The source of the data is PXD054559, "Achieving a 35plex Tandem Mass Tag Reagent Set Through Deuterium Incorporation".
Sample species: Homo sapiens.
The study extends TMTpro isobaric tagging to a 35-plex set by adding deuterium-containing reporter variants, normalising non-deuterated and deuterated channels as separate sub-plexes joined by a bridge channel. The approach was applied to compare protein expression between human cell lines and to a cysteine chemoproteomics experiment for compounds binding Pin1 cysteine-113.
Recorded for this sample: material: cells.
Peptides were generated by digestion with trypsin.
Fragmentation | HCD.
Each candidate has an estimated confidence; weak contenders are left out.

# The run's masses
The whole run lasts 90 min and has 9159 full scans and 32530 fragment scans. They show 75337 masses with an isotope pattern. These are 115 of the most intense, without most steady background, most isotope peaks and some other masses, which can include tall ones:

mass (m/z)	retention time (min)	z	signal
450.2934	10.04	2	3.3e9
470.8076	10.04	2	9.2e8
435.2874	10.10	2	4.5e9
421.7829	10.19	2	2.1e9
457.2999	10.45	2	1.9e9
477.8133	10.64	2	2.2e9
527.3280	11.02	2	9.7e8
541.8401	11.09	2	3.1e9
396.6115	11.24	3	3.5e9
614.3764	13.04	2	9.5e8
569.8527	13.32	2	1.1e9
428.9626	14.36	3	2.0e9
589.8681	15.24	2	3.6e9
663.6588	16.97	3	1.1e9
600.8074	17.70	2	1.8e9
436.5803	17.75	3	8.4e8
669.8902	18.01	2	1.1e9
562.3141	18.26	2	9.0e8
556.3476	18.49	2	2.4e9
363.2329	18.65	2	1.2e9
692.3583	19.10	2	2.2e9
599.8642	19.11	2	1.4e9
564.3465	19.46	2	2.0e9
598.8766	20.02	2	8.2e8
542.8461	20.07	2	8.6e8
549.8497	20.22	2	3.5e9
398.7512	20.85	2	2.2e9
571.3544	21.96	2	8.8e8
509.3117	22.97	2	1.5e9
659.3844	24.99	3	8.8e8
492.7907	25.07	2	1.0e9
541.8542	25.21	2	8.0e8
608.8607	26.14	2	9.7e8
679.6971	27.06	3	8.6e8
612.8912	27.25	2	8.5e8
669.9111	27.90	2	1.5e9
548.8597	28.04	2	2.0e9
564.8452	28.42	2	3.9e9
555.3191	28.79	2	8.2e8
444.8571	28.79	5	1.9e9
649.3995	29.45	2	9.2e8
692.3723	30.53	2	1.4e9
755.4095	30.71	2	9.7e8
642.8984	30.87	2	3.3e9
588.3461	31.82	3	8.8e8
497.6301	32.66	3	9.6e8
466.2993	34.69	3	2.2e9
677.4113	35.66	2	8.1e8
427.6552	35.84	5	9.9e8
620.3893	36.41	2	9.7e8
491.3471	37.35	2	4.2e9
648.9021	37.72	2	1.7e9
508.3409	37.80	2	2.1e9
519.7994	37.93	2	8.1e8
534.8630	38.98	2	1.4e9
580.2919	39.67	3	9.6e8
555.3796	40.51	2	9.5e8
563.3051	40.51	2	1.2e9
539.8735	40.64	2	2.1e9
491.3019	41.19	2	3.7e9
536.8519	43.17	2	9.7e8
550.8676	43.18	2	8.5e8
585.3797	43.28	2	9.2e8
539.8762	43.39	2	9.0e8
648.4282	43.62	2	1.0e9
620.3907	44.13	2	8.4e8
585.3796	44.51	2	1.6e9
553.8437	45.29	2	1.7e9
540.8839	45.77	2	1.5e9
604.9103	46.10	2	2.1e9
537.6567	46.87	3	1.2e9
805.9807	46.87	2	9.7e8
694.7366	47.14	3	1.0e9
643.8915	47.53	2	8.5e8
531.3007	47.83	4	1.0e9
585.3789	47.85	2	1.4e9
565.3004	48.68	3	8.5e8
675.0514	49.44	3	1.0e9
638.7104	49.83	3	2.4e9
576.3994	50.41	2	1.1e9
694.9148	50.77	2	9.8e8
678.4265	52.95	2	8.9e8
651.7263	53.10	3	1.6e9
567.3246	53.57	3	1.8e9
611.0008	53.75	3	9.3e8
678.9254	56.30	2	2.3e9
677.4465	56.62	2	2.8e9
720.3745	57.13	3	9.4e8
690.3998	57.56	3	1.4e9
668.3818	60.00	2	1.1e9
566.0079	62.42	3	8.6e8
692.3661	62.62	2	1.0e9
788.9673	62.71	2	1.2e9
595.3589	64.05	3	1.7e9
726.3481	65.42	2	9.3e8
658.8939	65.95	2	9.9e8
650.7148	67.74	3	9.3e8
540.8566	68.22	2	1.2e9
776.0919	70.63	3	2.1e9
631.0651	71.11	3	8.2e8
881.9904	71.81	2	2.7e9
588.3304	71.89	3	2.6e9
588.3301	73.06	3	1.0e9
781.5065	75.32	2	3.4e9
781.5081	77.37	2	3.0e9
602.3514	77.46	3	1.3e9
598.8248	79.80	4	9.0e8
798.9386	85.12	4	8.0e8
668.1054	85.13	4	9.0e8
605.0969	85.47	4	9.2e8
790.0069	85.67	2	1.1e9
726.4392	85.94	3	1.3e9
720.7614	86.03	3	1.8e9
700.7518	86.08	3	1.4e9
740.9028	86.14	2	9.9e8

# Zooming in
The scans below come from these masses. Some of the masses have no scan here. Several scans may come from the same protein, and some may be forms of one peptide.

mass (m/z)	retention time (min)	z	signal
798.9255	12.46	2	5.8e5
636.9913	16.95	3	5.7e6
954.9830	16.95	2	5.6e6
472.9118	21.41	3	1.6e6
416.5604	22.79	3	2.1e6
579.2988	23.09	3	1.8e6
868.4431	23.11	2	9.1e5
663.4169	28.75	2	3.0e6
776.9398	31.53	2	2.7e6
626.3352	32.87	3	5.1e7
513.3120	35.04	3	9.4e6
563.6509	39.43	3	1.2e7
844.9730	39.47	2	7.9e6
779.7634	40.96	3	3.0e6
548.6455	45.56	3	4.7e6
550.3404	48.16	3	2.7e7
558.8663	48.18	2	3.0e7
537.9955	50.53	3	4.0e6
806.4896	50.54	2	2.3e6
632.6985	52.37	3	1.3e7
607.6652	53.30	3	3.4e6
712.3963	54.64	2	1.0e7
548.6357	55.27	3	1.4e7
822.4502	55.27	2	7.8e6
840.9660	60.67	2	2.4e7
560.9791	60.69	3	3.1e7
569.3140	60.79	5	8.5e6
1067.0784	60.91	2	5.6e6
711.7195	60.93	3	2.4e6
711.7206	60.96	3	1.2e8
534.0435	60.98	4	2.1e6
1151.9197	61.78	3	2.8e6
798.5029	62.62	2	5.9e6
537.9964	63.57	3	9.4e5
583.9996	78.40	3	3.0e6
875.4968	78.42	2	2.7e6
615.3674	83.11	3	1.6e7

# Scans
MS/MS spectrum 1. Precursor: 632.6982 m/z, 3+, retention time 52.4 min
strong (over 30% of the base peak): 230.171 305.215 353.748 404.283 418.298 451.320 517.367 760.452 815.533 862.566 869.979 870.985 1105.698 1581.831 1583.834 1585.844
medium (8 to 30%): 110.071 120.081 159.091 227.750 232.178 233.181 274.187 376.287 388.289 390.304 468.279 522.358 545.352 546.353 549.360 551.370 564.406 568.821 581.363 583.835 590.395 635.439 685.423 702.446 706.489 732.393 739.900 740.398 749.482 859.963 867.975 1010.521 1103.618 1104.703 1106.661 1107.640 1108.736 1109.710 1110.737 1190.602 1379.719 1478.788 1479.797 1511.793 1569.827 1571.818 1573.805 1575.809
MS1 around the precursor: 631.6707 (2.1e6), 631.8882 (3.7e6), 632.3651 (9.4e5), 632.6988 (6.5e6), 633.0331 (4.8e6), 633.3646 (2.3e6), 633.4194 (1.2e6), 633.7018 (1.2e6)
Candidates, best first:
* [+304.2071]-IVNEWEDVRK[+304.2071] (very strong)
Source protein: Ecotropic viral integration site 5 protein homolog (EVI5, O60447)
Peak labels:
451.320,y1
706.489,y3
353.748,y3^2
568.821,y6^2
1379.719,y8
1478.788,y9
739.900,y9^2
418.298,b1
517.367,b2
760.452,b4
1190.602,b7
590.395,y2-NH3
390.304,a1
159.091,immonium W
305.215,cleaved tag
740.398,y9^2 13C
1479.797,y9 13C

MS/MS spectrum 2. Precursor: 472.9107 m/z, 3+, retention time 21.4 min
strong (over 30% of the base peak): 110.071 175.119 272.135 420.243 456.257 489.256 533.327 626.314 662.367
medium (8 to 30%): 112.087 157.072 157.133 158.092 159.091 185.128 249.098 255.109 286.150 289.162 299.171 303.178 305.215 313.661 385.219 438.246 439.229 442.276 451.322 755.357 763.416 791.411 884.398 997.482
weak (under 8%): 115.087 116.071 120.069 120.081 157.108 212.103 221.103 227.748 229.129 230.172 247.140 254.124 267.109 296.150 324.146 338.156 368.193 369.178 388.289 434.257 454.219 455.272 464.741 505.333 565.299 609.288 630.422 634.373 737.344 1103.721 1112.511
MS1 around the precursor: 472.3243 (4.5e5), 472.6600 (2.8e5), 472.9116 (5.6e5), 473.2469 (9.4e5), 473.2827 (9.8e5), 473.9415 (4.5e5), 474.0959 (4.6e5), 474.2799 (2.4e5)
Candidates, best first:
* [+304.2071]-DLEEHWQR (very strong)
Source protein: Ecotropic viral integration site 5 protein homolog (EVI5, O60447)
Peak labels:
175.119,y1
303.178,y2
489.256,y3
626.314,y4
313.661,y4^2
755.357,y5
884.398,y6
997.482,y7
420.243,b1
533.327,b2
662.367,b3
791.411,b4
464.741,b5^2
157.108,y1-H2O
158.092,y1-NH3
286.150,y2-NH3
609.288,y4-NH3
737.344,y5-H2O
369.178,y5-H2O^2
505.333,a2
634.373,a3
763.416,a4
249.098,internal-EH-H2O
267.109,internal-EH
296.150,internal-HW-CO
324.146,internal-HW
110.071,immonium H
112.087,immonium R-NH3
159.091,immonium W
305.215,cleaved tag

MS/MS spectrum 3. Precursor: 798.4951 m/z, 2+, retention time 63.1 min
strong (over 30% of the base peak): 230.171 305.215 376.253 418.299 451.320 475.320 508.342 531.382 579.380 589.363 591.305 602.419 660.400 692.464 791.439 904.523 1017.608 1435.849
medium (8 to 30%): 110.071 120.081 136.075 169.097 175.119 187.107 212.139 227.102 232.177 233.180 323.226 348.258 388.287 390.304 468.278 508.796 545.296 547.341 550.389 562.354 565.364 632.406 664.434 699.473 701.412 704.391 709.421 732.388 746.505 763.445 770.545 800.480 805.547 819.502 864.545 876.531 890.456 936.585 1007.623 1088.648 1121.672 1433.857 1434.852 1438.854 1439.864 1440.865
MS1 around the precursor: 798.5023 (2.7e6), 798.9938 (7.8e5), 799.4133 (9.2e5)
Candidates, best first:
* [+304.2071]-AVNAMILAGK[+304.2071] (very strong)
Source protein: BAR/IMD domain-containing adapter protein 2-like 1 (BAIAP2L1, Q9UHR4)
Peak labels:
451.320,y1
508.342,y2
579.380,y3
692.464,y4
805.547,y5
936.585,y6
1007.623,y7
1121.672,y8
376.253,b1
475.320,b2
589.363,b3
660.400,b4
791.439,b5
904.523,b6
1017.608,b7
1088.648,b8
562.354,y3-NH3
348.258,a1
632.406,a4
763.445,a5
876.531,a6
305.215,cleaved tag

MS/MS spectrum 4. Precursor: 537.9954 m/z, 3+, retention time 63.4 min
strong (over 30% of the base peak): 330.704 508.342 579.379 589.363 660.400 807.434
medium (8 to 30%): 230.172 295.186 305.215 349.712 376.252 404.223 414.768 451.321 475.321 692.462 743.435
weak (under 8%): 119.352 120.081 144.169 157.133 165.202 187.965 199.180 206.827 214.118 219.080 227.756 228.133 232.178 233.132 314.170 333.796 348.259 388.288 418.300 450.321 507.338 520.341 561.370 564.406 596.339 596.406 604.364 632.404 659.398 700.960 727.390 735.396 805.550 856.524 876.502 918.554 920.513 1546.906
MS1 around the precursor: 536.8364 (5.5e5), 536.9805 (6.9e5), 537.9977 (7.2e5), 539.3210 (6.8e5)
Compared with scan 3, the neutral mass is about 15.99 Da heavier. The peaks in common include that scan's b2, b3, b4, y1, y2, y3, y4 and y5. Shifted by that mass: scan 3's b5 to 807.434, b6 to 920.513.
Candidates, best first:
* [+304.2071]-AVNAM[+15.9949]ILAGK[+304.2071] (very strong)
Source protein: BAR/IMD domain-containing adapter protein 2-like 1 (BAIAP2L1, Q9UHR4)
Peak labels:
451.321,y1
508.342,y2
579.379,y3
692.462,y4
805.550,y5
376.252,b1
475.321,b2
589.363,b3
660.400,b4
807.434,b5
920.513,b6
743.435,b5-CH4SO
856.524,b6-CH4SO
348.259,a1
561.370,a3
632.404,a4
214.118,internal-VN
219.080,internal-AM[+15.9949]
305.215,cleaved tag

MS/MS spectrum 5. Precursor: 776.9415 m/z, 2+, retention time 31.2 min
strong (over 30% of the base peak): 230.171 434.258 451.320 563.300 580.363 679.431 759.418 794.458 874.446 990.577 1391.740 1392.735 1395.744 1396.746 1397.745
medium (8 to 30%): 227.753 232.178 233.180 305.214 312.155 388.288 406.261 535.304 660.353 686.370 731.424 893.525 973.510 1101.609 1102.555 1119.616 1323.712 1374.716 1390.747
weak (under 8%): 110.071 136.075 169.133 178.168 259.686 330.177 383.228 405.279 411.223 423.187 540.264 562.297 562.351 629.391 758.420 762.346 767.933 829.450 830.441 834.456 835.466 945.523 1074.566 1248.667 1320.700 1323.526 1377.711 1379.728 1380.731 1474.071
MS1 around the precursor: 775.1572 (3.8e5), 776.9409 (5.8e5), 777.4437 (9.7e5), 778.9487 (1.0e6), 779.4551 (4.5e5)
Candidates, best first:
* [+304.2071]-EEPVDVEK[+304.2071] (very strong)
Source protein: E3 ubiquitin-protein ligase HERC2 (HERC2, O95714) (or a close relative)
Peak labels:
451.320,y1
580.363,y2
679.431,y3
794.458,y4
893.525,y5
990.577,y6
1119.616,y7
434.258,b1
563.300,b2
660.353,b3
759.418,b4
874.446,b5
973.510,b6
1102.555,b7
562.351,y2-H2O
1101.609,y7-H2O
406.261,a1
535.304,a2
731.424,a4
945.523,a6
1074.566,a7
767.933,parent-H2O^2
312.155,internal-PVD
411.223,internal-PVDV
540.264,internal-PVDVE
305.214,cleaved tag

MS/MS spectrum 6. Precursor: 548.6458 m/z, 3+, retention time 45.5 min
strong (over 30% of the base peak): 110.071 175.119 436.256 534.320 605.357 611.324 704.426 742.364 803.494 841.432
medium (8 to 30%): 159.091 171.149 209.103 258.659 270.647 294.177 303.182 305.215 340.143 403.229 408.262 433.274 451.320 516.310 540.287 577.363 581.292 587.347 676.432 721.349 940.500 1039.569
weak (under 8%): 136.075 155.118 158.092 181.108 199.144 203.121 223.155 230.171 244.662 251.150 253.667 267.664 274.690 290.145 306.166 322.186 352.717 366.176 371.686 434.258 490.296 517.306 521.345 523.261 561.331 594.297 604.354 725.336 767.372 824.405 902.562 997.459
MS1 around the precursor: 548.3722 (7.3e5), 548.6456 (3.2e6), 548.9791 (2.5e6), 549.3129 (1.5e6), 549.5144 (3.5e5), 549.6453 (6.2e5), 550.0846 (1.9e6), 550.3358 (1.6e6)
Candidates, best first:
* [+304.2071]-QTAVVVMAHLDR (very strong)
Source protein: E3 ubiquitin-protein ligase HERC2 (HERC2, O95714)
Peak labels:
175.119,y1
290.145,y2
403.229,y3
540.287,y4
270.647,y4^2
611.324,y5
306.166,y5^2
742.364,y6
371.686,y6^2
841.432,y7
940.500,y8
1039.569,y9
433.274,b1
534.320,b2
605.357,b3
704.426,b4
803.494,b5
902.562,b6
158.092,y1-NH3
523.261,y4-NH3
594.297,y5-NH3
725.336,y6-NH3
824.405,y7-NH3
516.310,b2-H2O
587.347,b3-H2O
577.363,a3
676.432,a4
171.149,internal-VV-CO
181.108,internal-AH-CO
199.144,internal-VV
209.103,internal-AH
223.155,internal-HL-CO
251.150,internal-HL
322.186,internal-AHL
340.143,internal-MAH
366.176,internal-HLD
110.071,immonium H
305.215,cleaved tag

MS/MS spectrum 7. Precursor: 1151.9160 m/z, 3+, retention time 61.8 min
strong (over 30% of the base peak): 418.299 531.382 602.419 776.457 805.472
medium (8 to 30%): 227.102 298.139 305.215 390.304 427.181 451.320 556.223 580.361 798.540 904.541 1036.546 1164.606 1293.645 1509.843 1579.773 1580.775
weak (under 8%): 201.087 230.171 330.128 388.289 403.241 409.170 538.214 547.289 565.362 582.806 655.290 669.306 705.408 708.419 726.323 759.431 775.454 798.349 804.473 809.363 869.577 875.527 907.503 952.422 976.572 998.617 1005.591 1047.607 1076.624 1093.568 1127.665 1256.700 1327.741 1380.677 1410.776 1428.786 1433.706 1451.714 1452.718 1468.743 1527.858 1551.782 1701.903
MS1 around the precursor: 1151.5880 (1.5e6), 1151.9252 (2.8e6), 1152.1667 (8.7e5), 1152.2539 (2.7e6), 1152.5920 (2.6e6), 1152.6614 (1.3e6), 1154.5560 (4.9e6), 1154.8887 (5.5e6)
Candidates, best first:
* [+304.2071]-IGTETTEGAESAQPEAEELEATVPQEK[+304.2071] selected as M+1 (strong)
Source protein: Amphiphysin (AMPH, P49418)
Peak labels:
451.320,y1
580.361,y2
708.419,y3
805.472,y4
403.241,y4^2
904.541,y5
1005.591,y6
1076.624,y7
418.299,b1
705.408,b4
907.503,b6
1036.546,b7
1093.568,b8
1164.606,b9
1293.645,b10
1380.677,b11
1451.714,b12
1579.773,b13
1433.706,b12-H2O
390.304,a1
1551.782,a13
201.087,internal-AE
227.102,internal-PE
298.139,internal-PEA
330.128,internal-EAE
427.181,internal-PEAE
556.223,internal-PEAEE
669.306,internal-PEAEEL
305.215,cleaved tag
1452.718,b12 13C
1580.775,b13 13C

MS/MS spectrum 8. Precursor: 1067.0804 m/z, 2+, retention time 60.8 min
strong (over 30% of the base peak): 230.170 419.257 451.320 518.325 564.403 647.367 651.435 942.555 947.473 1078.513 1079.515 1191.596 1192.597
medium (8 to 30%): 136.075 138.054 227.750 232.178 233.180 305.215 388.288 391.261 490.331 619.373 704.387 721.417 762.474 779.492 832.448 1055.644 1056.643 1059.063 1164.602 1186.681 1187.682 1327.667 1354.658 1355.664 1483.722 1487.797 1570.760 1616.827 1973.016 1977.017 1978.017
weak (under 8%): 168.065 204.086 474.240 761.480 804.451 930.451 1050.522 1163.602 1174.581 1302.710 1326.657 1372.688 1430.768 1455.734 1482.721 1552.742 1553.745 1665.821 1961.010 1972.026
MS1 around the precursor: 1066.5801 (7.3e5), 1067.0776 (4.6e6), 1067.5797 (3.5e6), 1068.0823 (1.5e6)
Candidates, best first:
* [+304.2071]-NVEGQDMLYQSLK[+304.2071] (very strong)
Source protein: AP-2 complex subunit beta (AP2B1, P63010) (or a close relative)
Peak labels:
451.320,y1
564.403,y2
651.435,y3
779.492,y4
942.555,y5
1055.644,y6
1186.681,y7
419.257,b1
518.325,b2
647.367,b3
704.387,b4
832.448,b5
947.473,b6
1078.513,b7
1191.596,b8
1354.658,b9
1482.721,b10
761.480,y4-H2O
762.474,y4-NH3
930.451,b6-NH3
1174.581,b8-NH3
1665.821,b12-NH3
391.261,a1
490.331,a2
619.373,a3
804.451,a5
1050.522,a7
1163.602,a8
1326.657,a9
136.075,immonium Y
305.215,cleaved tag
1056.643,y6 13C
1079.515,b7 13C
1192.597,b8 13C
1355.664,b9 13C

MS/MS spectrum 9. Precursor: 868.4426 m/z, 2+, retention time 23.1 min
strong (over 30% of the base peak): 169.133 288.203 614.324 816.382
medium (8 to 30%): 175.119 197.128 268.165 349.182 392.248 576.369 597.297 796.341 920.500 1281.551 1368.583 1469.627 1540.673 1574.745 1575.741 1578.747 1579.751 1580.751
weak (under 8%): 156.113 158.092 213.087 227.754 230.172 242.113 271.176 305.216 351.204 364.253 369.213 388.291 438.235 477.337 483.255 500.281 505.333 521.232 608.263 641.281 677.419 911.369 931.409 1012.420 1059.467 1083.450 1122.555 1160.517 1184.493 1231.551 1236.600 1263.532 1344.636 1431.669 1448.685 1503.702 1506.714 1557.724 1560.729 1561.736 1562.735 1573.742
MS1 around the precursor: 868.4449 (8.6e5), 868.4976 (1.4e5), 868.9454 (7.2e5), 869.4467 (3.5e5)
Candidates, best first:
* [+304.2071]-SLATQDSDNPDLR (very strong)
Source protein: AP-2 complex subunit beta (AP2B1, P63010) (or a close relative)
Peak labels:
175.119,y1
288.203,y2
500.281,y4
614.324,y5
816.382,y7
931.409,y8
1059.467,y9
1160.517,y10
1231.551,y11
1344.636,y12
392.248,b1
505.333,b2
576.369,b3
677.419,b4
920.500,b6
1122.555,b8
1236.600,b9
1448.685,b11
158.092,y1-NH3
271.176,y2-NH3
483.255,y4-NH3
597.297,y5-NH3
521.232,y9-H2O^2
364.253,a1
477.337,a2
213.087,internal-PD
305.216,cleaved tag

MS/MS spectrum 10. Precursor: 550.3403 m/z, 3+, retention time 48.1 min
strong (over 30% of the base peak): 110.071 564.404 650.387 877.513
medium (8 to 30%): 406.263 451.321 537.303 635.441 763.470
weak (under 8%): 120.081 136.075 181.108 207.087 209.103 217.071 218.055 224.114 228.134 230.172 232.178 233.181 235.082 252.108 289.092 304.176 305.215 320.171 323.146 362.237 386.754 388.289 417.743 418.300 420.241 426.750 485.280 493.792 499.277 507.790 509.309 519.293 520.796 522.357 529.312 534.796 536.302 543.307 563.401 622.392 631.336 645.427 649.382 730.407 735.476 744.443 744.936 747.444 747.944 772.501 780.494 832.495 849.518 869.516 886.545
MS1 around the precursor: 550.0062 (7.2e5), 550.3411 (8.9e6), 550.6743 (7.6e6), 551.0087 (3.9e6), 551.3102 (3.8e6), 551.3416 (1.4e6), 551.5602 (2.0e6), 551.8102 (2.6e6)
Candidates, best first:
* [+304.2071]-TMLINHALK[+304.2071] (very strong)
Source protein: Origin recognition complex subunit 4 (ORC4, O43929)
Peak labels:
451.321,y1
564.404,y2
635.441,y3
772.501,y4
386.754,y4^2
886.545,y5
406.263,b1
537.303,b2
650.387,b3
763.470,b4
877.513,b5
507.790,b6^2
543.307,b7^2
869.516,y5-NH3
519.293,b2-H2O
499.277,b6-NH3^2
534.796,b7-NH3^2
509.309,a2
622.392,a3
735.476,a4
849.518,a5
181.108,internal-HA-CO
209.103,internal-HA
224.114,internal-NH-CO
228.134,internal-IN
252.108,internal-NH
323.146,internal-NHA
110.071,immonium H
305.215,cleaved tag

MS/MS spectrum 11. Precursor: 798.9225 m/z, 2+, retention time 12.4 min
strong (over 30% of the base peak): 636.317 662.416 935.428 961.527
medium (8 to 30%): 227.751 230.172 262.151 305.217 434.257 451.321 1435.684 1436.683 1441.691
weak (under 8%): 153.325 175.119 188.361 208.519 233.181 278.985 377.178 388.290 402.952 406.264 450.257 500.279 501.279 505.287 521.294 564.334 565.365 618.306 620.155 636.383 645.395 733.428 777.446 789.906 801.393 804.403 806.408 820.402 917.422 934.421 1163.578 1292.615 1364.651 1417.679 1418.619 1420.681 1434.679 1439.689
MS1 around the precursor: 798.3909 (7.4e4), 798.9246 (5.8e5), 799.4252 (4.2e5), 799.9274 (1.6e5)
Candidates, best first:
* [+304.2071]-ESDPSDPNK[+304.2071] (very strong)
Source protein: SRSF protein kinase 2 (SRPK2, P78362)
Peak labels:
451.321,y1
565.365,y2
662.416,y3
777.446,y4
961.527,y6
1163.578,y8
434.257,b1
521.294,b2
636.317,b3
820.402,b5
935.428,b6
645.395,y3-NH3
618.306,b3-H2O
917.422,b6-H2O
406.264,a1
305.217,cleaved tag

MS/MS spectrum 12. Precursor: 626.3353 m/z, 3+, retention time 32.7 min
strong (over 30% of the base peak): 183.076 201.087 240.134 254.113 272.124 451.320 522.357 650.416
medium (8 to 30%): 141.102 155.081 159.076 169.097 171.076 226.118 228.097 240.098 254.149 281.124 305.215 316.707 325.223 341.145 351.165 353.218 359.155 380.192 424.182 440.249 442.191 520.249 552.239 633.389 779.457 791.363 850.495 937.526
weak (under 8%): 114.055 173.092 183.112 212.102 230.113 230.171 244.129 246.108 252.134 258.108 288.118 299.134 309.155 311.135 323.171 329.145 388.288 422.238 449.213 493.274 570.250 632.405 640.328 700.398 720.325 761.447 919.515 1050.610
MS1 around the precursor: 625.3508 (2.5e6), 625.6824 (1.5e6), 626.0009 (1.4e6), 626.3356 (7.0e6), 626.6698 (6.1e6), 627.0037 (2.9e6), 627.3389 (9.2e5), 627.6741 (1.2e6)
Candidates, best first:
* [+42.0106]-ASASTQPAALSAEQAK[+304.2071] (very strong)
Source protein: Protein C10 (C12orf57, Q99622)
Peak labels:
451.320,y1
522.357,y2
650.416,y3
779.457,y4
850.495,y5
937.526,y6
1050.610,y7
114.055,b1
201.087,b2
272.124,b3
359.155,b4
632.405,y3-H2O
633.389,y3-NH3
761.447,y4-H2O
919.515,y6-H2O
700.398,y11-H2O^2
183.076,b2-H2O
254.113,b3-H2O
341.145,b4-H2O
442.191,b5-H2O
570.250,b6-H2O
173.092,a2
244.129,a3
141.102,internal-PA-CO
159.076,internal-SA
169.097,internal-PA
212.102,internal-TQ-H2O
226.118,internal-QP
228.097,internal-SAS-H2O
230.113,internal-TQ
240.098,internal-EQ-H2O
240.134,internal-PAA
246.108,internal-SAS
258.108,internal-EQ
288.118,internal-SAE
311.135,internal-AEQ-H2O
329.145,internal-AEQ
353.218,internal-PAAL
440.249,internal-PAALS
305.215,cleaved tag

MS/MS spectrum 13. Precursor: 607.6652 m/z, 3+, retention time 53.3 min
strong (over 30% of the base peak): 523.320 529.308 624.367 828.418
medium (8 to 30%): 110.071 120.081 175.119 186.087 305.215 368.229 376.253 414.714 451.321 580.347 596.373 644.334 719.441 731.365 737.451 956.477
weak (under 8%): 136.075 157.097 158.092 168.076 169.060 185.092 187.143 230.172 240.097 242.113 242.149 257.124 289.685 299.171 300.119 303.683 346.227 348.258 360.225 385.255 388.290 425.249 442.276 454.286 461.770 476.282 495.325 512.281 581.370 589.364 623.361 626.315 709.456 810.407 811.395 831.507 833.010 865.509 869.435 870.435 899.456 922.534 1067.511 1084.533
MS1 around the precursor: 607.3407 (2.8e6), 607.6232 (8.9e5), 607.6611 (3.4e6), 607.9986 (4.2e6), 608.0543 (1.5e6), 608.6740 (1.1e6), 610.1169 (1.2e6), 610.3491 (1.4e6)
Candidates, best first:
* [+304.2071]-AFTIQGAPSDSGPLR (very strong)
Source protein: Amphiphysin (AMPH, P49418)
Peak labels:
175.119,y1
385.255,y3
442.276,y4
529.308,y5
644.334,y6
731.365,y7
828.418,y8
414.714,y8^2
899.456,y9
956.477,y10
1084.533,y11
376.253,b1
523.320,b2
624.367,b3
737.451,b4
865.509,b5
922.534,b6
158.092,y1-NH3
368.229,y3-NH3
425.249,y4-NH3
512.281,y5-NH3
810.407,y8-H2O
811.395,y8-NH3
1067.511,y11-NH3
719.441,b4-H2O
348.258,a1
495.325,a2
596.373,a3
709.456,a4
157.097,internal-PS-CO
185.092,internal-PS
186.087,internal-QG
242.113,internal-SGP
242.149,internal-IQ
257.124,internal-QGA
299.171,internal-IQG
300.119,internal-PSD
120.081,immonium F
305.215,cleaved tag

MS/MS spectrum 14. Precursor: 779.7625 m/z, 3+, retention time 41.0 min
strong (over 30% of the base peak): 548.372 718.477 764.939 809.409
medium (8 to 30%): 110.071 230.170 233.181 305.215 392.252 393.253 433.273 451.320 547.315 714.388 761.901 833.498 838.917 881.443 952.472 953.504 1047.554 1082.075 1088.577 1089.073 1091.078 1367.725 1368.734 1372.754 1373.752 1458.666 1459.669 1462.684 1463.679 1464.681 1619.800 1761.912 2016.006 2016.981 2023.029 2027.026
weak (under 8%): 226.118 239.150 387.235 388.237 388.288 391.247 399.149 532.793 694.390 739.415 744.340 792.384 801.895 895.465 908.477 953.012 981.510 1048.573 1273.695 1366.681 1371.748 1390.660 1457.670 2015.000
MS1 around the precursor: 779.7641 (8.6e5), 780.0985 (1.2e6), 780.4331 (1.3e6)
Candidates, best first:
* [+304.2071]-QNFDVRPQSGAN[+0.9840]GLPK[+304.2071] (very strong)
Source protein: Sarcoplasmic/endoplasmic reticulum calcium ATPase regulator ARLN (ARLN, Q8WVX3)
Peak labels:
451.320,y1
548.372,y2
718.477,y4
833.498,y5
1273.695,y10
764.939,y12^2
953.012,y15^2
433.273,b1
547.315,b2
694.390,b3
809.409,b4
908.477,b5
532.793,b6^2
1619.800,b12
838.917,b13^2
895.465,b14^2
792.384,b4-NH3
1047.554,b6-NH3
801.895,b12-NH3^2
226.118,internal-PQ
305.215,cleaved tag

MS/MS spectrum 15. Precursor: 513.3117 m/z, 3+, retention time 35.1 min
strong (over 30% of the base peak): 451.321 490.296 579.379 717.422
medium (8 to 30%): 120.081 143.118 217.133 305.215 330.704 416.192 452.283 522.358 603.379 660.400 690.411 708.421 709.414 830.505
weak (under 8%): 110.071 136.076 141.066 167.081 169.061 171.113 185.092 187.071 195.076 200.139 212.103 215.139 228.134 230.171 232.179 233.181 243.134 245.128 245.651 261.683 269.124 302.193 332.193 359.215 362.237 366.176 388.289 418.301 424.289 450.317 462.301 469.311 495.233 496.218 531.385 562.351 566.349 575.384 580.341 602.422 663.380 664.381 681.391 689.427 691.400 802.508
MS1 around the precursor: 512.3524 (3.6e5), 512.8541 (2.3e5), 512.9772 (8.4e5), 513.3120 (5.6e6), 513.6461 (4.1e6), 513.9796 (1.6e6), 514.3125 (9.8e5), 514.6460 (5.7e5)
Candidates, best first:
* [+304.2071]-GQLGGIEGAK[+304.2071] (very strong)
Source protein: E3 ubiquitin-protein ligase HERC2 (HERC2, O95714)
Peak labels:
451.321,y1
522.358,y2
261.683,y2^2
579.379,y3
708.421,y4
362.237,b1
490.296,b2
603.379,b3
660.400,b4
717.422,b5
830.505,b6
562.351,y3-NH3
690.411,y4-H2O
691.400,y4-NH3
580.341,y9-NH3^2
462.301,a2
575.384,a3
689.427,a5
802.508,a6
143.118,internal-LG-CO
169.061,internal-EG-H2O
171.113,internal-LG
187.071,internal-EG
215.139,internal-IE-CO
228.134,internal-LGG
243.134,internal-IE
305.215,cleaved tag

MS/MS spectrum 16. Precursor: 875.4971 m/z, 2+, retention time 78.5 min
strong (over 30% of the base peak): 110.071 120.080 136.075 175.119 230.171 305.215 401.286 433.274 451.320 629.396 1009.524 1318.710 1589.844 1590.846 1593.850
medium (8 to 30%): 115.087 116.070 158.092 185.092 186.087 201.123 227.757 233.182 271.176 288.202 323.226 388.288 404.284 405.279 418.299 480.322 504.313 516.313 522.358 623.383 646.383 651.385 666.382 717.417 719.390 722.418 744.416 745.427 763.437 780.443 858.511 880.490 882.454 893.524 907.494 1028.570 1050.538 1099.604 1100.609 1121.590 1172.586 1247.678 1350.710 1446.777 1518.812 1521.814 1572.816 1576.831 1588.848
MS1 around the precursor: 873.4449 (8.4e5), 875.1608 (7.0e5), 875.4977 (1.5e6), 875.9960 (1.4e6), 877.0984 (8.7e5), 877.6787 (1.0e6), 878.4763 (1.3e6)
Candidates, best first:
* [+304.2071]-QAFAGQVDLDLLR (very strong)
Source protein: E3 ubiquitin-protein ligase HERC2 (HERC2, O95714) (or a close relative)
Peak labels:
175.119,y1
288.202,y2
401.286,y3
516.313,y4
629.396,y5
744.416,y6
1028.570,y9
1099.604,y10
433.274,b1
504.313,b2
722.418,b4
907.494,b6
1121.590,b8
158.092,y1-NH3
271.176,y2-NH3
405.279,a1
623.383,a3
120.080,immonium F
305.215,cleaved tag

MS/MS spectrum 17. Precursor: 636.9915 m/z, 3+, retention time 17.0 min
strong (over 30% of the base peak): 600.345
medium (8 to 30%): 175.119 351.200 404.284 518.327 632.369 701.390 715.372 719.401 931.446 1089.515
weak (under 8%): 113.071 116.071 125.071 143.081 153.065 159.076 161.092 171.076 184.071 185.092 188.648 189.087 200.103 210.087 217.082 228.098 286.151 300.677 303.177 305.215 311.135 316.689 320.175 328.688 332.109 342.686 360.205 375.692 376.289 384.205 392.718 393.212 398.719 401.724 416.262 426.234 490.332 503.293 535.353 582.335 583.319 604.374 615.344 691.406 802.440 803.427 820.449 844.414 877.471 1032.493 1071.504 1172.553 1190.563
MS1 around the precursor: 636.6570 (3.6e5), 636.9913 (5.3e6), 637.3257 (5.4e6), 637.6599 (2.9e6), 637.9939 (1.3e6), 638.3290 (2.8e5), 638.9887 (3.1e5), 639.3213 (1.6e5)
Candidates, best first:
* [+304.2071]-VNNSTGTSEDPSLQR (very strong)
Source protein: BAR/IMD domain-containing adapter protein 2-like 1 (BAIAP2L1, Q9UHR4)
Peak labels:
175.119,y1
303.177,y2
416.262,y3
503.293,y4
600.345,y5
300.677,y5^2
715.372,y6
844.414,y7
931.446,y8
1032.493,y9
1089.515,y10
1190.563,y11
404.284,b1
518.327,b2
632.369,b3
719.401,b4
820.449,b5
877.471,b6
286.151,y2-NH3
582.335,y5-H2O
583.319,y5-NH3
1071.504,y10-H2O
1172.553,y11-H2O
615.344,b3-NH3
701.390,b4-H2O
802.440,b5-H2O
803.427,b5-NH3
376.289,a1
490.332,a2
604.374,a3
691.406,a4
159.076,internal-TG
161.092,internal-ST-CO
171.076,internal-ST-H2O
185.092,internal-PS
189.087,internal-ST
217.082,internal-SE
332.109,internal-SED
426.234,internal-PSLQ
305.215,cleaved tag

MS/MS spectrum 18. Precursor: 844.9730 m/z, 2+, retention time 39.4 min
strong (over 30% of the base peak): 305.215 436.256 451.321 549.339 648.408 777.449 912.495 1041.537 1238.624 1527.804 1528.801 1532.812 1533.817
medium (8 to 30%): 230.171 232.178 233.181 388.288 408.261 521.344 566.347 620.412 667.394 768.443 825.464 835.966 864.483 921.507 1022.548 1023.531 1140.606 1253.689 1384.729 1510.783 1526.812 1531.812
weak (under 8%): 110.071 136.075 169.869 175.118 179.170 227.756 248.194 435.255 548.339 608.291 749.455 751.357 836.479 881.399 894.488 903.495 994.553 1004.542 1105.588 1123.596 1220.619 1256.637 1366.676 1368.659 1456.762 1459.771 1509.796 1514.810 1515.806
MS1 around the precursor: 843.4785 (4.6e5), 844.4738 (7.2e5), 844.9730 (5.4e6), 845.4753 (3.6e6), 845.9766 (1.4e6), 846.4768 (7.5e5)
Candidates, best first:
* [+304.2071]-MLVESGTTDK[+304.2071] (very strong)
Source protein: E3 ubiquitin-protein ligase HERC2 (HERC2, O95714)
Peak labels:
451.321,y1
566.347,y2
667.394,y3
768.443,y4
825.464,y5
912.495,y6
1041.537,y7
1140.606,y8
1253.689,y9
436.256,b1
549.339,b2
648.408,b3
777.449,b4
864.483,b5
921.507,b6
1022.548,b7
1123.596,b8
1238.624,b9
548.339,y2-H2O
894.488,y6-H2O
1023.531,y7-H2O
903.495,b6-H2O
1004.542,b7-H2O
1105.588,b8-H2O
1220.619,b9-H2O
408.261,a1
521.344,a2
620.412,a3
749.455,a4
994.553,a7
835.966,parent-H2O^2
305.215,cleaved tag

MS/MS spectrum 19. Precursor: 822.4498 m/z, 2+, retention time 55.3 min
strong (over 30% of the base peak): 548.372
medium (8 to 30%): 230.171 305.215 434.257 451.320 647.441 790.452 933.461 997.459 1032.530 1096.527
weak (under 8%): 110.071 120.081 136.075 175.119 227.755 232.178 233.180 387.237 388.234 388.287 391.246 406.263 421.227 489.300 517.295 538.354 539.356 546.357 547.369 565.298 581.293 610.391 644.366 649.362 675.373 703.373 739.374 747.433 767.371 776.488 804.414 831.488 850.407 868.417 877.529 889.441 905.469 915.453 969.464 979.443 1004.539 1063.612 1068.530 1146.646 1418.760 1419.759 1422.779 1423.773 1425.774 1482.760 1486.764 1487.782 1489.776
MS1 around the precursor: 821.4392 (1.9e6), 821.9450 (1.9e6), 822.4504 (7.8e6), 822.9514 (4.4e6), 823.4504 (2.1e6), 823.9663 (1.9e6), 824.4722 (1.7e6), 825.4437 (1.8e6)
Candidates, best first:
* [+304.2071]-EM[+15.9949]WTEVPK[+304.2071] (very strong)
Source protein: Small nuclear ribonucleoprotein Sm D2 (SNRPD2, P62316)
Peak labels:
451.320,y1
548.372,y2
647.441,y3
776.488,y4
877.529,y5
1063.612,y6
434.257,b1
581.293,b2
767.371,b3
868.417,b4
997.459,b5
1096.527,b6
1146.646,y7-CH4SO
517.295,b2-CH4SO
703.373,b3-CH4SO
850.407,b4-H2O
933.461,b5-CH4SO
979.443,b5-H2O
1032.530,b6-CH4SO
406.263,a1
739.374,a3
969.464,a5
1068.530,a6
790.452,parent-CH4SO^2
305.215,cleaved tag

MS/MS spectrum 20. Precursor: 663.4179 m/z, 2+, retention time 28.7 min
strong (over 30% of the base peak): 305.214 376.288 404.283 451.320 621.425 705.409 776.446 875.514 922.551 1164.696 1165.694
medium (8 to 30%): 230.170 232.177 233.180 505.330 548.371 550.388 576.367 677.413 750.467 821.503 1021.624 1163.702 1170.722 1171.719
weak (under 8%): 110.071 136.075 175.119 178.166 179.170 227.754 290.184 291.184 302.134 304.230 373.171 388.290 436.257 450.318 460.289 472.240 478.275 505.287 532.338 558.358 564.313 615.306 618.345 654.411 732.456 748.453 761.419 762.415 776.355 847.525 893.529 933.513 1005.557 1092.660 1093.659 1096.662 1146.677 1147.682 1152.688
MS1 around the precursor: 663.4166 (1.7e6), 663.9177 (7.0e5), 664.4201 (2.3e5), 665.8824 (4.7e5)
Candidates, best first:
* [+304.2071]-VTAEAVK[+304.2071] (very strong)
Source protein: Leucine-rich repeat-containing protein 42 (LRRC42, Q9Y546)
Peak labels:
451.320,y1
550.388,y2
621.425,y3
750.467,y4
821.503,y5
922.551,y6
404.283,b1
505.330,b2
576.367,b3
705.409,b4
776.446,b5
875.514,b6
732.456,y4-H2O
558.358,b3-H2O
376.288,a1
548.371,a3
677.413,a4
748.453,a5
847.525,a6
654.411,parent-H2O^2
302.134,internal-TAE
373.171,internal-TAEA
305.214,cleaved tag

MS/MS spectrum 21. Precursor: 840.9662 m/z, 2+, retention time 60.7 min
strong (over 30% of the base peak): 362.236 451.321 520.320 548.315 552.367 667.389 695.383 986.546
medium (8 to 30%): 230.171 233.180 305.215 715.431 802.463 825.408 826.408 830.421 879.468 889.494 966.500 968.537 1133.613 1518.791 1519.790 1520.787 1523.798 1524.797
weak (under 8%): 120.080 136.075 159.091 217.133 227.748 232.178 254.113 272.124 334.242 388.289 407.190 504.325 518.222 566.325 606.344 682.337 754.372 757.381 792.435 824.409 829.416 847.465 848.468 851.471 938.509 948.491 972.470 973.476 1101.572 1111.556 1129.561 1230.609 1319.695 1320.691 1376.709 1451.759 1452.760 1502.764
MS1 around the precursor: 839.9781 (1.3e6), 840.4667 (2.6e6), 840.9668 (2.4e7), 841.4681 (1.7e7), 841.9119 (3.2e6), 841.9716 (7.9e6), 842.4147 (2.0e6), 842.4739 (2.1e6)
Candidates, best first:
* [+304.2071]-GWFPSSYTK[+304.2071] (very strong)
Source protein: BAR/IMD domain-containing adapter protein 2-like 1 (BAIAP2L1, Q9UHR4)
Peak labels:
451.321,y1
552.367,y2
715.431,y3
802.463,y4
889.494,y5
986.546,y6
1133.613,y7
1319.695,y8
362.236,b1
548.315,b2
695.383,b3
792.435,b4
879.468,b5
966.500,b6
1129.561,b7
1230.609,b8
968.537,y6-H2O
948.491,b6-H2O
1111.556,b7-H2O
334.242,a1
520.320,a2
667.389,a3
851.471,a5
938.509,a6
1101.572,a7
254.113,internal-PSS-H2O
272.124,internal-PSS
120.080,immonium F
136.075,immonium Y
159.091,immonium W
305.215,cleaved tag
1320.691,y8 13C

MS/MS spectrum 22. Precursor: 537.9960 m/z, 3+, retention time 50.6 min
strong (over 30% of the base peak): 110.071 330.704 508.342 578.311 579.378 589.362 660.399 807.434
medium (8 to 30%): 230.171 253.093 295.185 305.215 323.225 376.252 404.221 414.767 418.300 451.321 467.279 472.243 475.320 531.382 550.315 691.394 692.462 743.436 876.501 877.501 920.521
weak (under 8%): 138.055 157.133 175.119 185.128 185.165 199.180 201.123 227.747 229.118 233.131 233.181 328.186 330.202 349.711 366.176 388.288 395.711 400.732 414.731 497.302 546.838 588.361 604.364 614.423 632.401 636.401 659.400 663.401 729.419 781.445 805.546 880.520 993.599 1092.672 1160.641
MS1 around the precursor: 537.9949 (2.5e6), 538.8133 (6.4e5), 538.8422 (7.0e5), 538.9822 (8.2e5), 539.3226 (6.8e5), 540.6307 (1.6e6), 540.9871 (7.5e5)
Same precursor as scan 4, but 13 min earlier. The peaks in common include that scan's b4, b5, b6, y1, y2, y3, y4 and y5.
Candidates, best first:
* [+304.2071]-AVNAM[+15.9949]ILAGK[+304.2071] (very strong)
Source protein: BAR/IMD domain-containing adapter protein 2-like 1 (BAIAP2L1, Q9UHR4)
Peak labels:
451.321,y1
508.342,y2
579.378,y3
692.462,y4
805.546,y5
376.252,b1
475.320,b2
589.362,b3
660.399,b4
807.434,b5
920.521,b6
743.436,b5-CH4SO
632.401,a4
157.133,internal-LA-CO
185.128,internal-LA
305.215,cleaved tag

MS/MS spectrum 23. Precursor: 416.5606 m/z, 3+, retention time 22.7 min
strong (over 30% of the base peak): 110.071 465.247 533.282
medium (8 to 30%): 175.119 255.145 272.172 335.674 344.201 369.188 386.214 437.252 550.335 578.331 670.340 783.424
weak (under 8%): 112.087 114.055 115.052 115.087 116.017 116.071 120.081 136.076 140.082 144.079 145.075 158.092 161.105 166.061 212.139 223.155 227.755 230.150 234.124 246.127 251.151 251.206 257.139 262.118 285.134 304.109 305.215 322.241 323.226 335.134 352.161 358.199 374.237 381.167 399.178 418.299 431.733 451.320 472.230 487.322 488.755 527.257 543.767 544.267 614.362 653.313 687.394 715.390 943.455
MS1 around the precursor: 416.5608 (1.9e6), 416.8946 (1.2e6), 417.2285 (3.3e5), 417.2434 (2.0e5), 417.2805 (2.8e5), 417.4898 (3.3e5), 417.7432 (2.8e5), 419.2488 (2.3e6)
Candidates, best first:
* [+304.2071]-C[+57.0215]LHFNPR (very strong)
Source protein: Galectin-1 (LGALS1, P09382)
Peak labels:
175.119,y1
272.172,y2
386.214,y3
533.282,y4
670.340,y5
335.674,y5^2
783.424,y6
465.247,b1
578.331,b2
715.390,b3
358.199,b3^2
431.733,b4^2
488.755,b5^2
158.092,y1-NH3
255.145,y2-NH3
369.188,y3-NH3
653.313,y5-NH3
437.252,a1
550.335,a2
687.394,a3
223.155,internal-LH-CO
234.124,internal-FN-CO
251.151,internal-LH
257.139,internal-HF-CO
262.118,internal-FN
285.134,internal-HF
399.178,internal-HFN
110.071,immonium H
112.087,immonium R-NH3
120.081,immonium F
305.215,cleaved tag

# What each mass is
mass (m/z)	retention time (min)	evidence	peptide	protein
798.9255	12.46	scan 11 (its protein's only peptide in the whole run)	[+304.2071]-ESDPSDPNK[+304.2071]	SRPK2 (rests on one peptide)
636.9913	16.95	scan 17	[+304.2071]-VNNSTGTSEDPSLQR	BAIAP2L1
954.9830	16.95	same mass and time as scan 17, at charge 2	[+304.2071]-VNNSTGTSEDPSLQR	BAIAP2L1
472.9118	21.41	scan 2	[+304.2071]-DLEEHWQR	EVI5
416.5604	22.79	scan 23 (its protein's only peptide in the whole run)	[+304.2071]-C[+57.0215]LHFNPR	LGALS1 (rests on one peptide)
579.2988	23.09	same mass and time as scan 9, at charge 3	[+304.2071]-SLATQDSDNPDLR	AP2B1 (or a close relative)
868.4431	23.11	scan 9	[+304.2071]-SLATQDSDNPDLR	AP2B1 (or a close relative)
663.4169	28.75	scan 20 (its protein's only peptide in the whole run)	[+304.2071]-VTAEAVK[+304.2071]	LRRC42 (rests on one peptide)
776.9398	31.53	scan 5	[+304.2071]-EEPVDVEK[+304.2071]	HERC2 (or a close relative)
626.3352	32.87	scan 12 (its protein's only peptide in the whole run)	[+42.0106]-ASASTQPAALSAEQAK[+304.2071]	C12orf57 (rests on one peptide)
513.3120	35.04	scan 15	[+304.2071]-GQLGGIEGAK[+304.2071]	HERC2
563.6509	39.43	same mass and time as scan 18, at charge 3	[+304.2071]-MLVESGTTDK[+304.2071]	HERC2
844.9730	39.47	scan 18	[+304.2071]-MLVESGTTDK[+304.2071]	HERC2
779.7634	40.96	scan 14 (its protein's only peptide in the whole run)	[+304.2071]-QNFDVRPQSGAN[+0.9840]GLPK[+304.2071]	ARLN (rests on one peptide)
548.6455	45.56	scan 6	[+304.2071]-QTAVVVMAHLDR	HERC2
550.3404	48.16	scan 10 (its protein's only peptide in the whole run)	[+304.2071]-TMLINHALK[+304.2071]	ORC4 (rests on one peptide)
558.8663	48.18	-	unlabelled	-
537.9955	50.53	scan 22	[+304.2071]-AVNAM[+15.9949]ILAGK[+304.2071]	BAIAP2L1
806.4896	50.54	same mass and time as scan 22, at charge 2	[+304.2071]-AVNAM[+15.9949]ILAGK[+304.2071]	BAIAP2L1
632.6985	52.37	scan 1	[+304.2071]-IVNEWEDVRK[+304.2071]	EVI5
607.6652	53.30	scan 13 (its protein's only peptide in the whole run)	[+304.2071]-AFTIQGAPSDSGPLR	AMPH (rests on one peptide)
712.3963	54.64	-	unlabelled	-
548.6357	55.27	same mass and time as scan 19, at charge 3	[+304.2071]-EM[+15.9949]WTEVPK[+304.2071]	SNRPD2
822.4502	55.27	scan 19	[+304.2071]-EM[+15.9949]WTEVPK[+304.2071]	SNRPD2
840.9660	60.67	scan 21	[+304.2071]-GWFPSSYTK[+304.2071]	BAIAP2L1
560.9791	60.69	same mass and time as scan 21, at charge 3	[+304.2071]-GWFPSSYTK[+304.2071]	BAIAP2L1
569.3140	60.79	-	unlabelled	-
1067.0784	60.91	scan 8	[+304.2071]-NVEGQDMLYQSLK[+304.2071]	AP2B1 (or a close relative)
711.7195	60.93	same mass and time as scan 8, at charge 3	[+304.2071]-NVEGQDMLYQSLK[+304.2071]	AP2B1 (or a close relative)
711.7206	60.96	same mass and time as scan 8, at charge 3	[+304.2071]-NVEGQDMLYQSLK[+304.2071]	AP2B1 (or a close relative)
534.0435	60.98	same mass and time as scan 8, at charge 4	[+304.2071]-NVEGQDMLYQSLK[+304.2071]	AP2B1 (or a close relative)
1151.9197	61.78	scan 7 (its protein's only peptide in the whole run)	[+304.2071]-IGTETTEGAESAQPEAEELEATVPQEK[+304.2071] selected as M+1	AMPH (rests on one peptide)
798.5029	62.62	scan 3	[+304.2071]-AVNAMILAGK[+304.2071]	BAIAP2L1
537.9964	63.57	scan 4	[+304.2071]-AVNAM[+15.9949]ILAGK[+304.2071]	BAIAP2L1
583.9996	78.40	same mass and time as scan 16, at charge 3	[+304.2071]-QAFAGQVDLDLLR	HERC2 (or a close relative)
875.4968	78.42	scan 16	[+304.2071]-QAFAGQVDLDLLR	HERC2 (or a close relative)
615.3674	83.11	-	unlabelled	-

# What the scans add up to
- Scans 1 and 2: 2 peptides of Ecotropic viral integration site 5 protein homolog (EVI5, O60447). These scans cover residues 141-150 and 534-541 of its 810 residues.
- Scans 3, 4, 17, 21 and 22: 3 peptides of BAR/IMD domain-containing adapter protein 2-like 1 (BAIAP2L1, Q9UHR4). These scans cover residues 40-49, 314-328 and 390-398 of its 511 residues.
- Scans 5, 6, 15, 16 and 18: 5 peptides of E3 ubiquitin-protein ligase HERC2 (HERC2, O95714). These scans cover residues 391-402, 1646-1653, 1999-2008, 2305-2317 and 3963-3972 of its 4834 residues. 2 of the peptides could also come from a close relative.
- Scans 7 and 13: 2 peptides of Amphiphysin (AMPH, P49418). These scans cover residues 242-256 and 512-538 of its 695 residues.
- Scans 8 and 9: 2 peptides of AP-2 complex subunit beta (AP2B1, P63010). These scans cover residues 508-520 and 880-892 of its 937 residues. Each could also come from a close relative.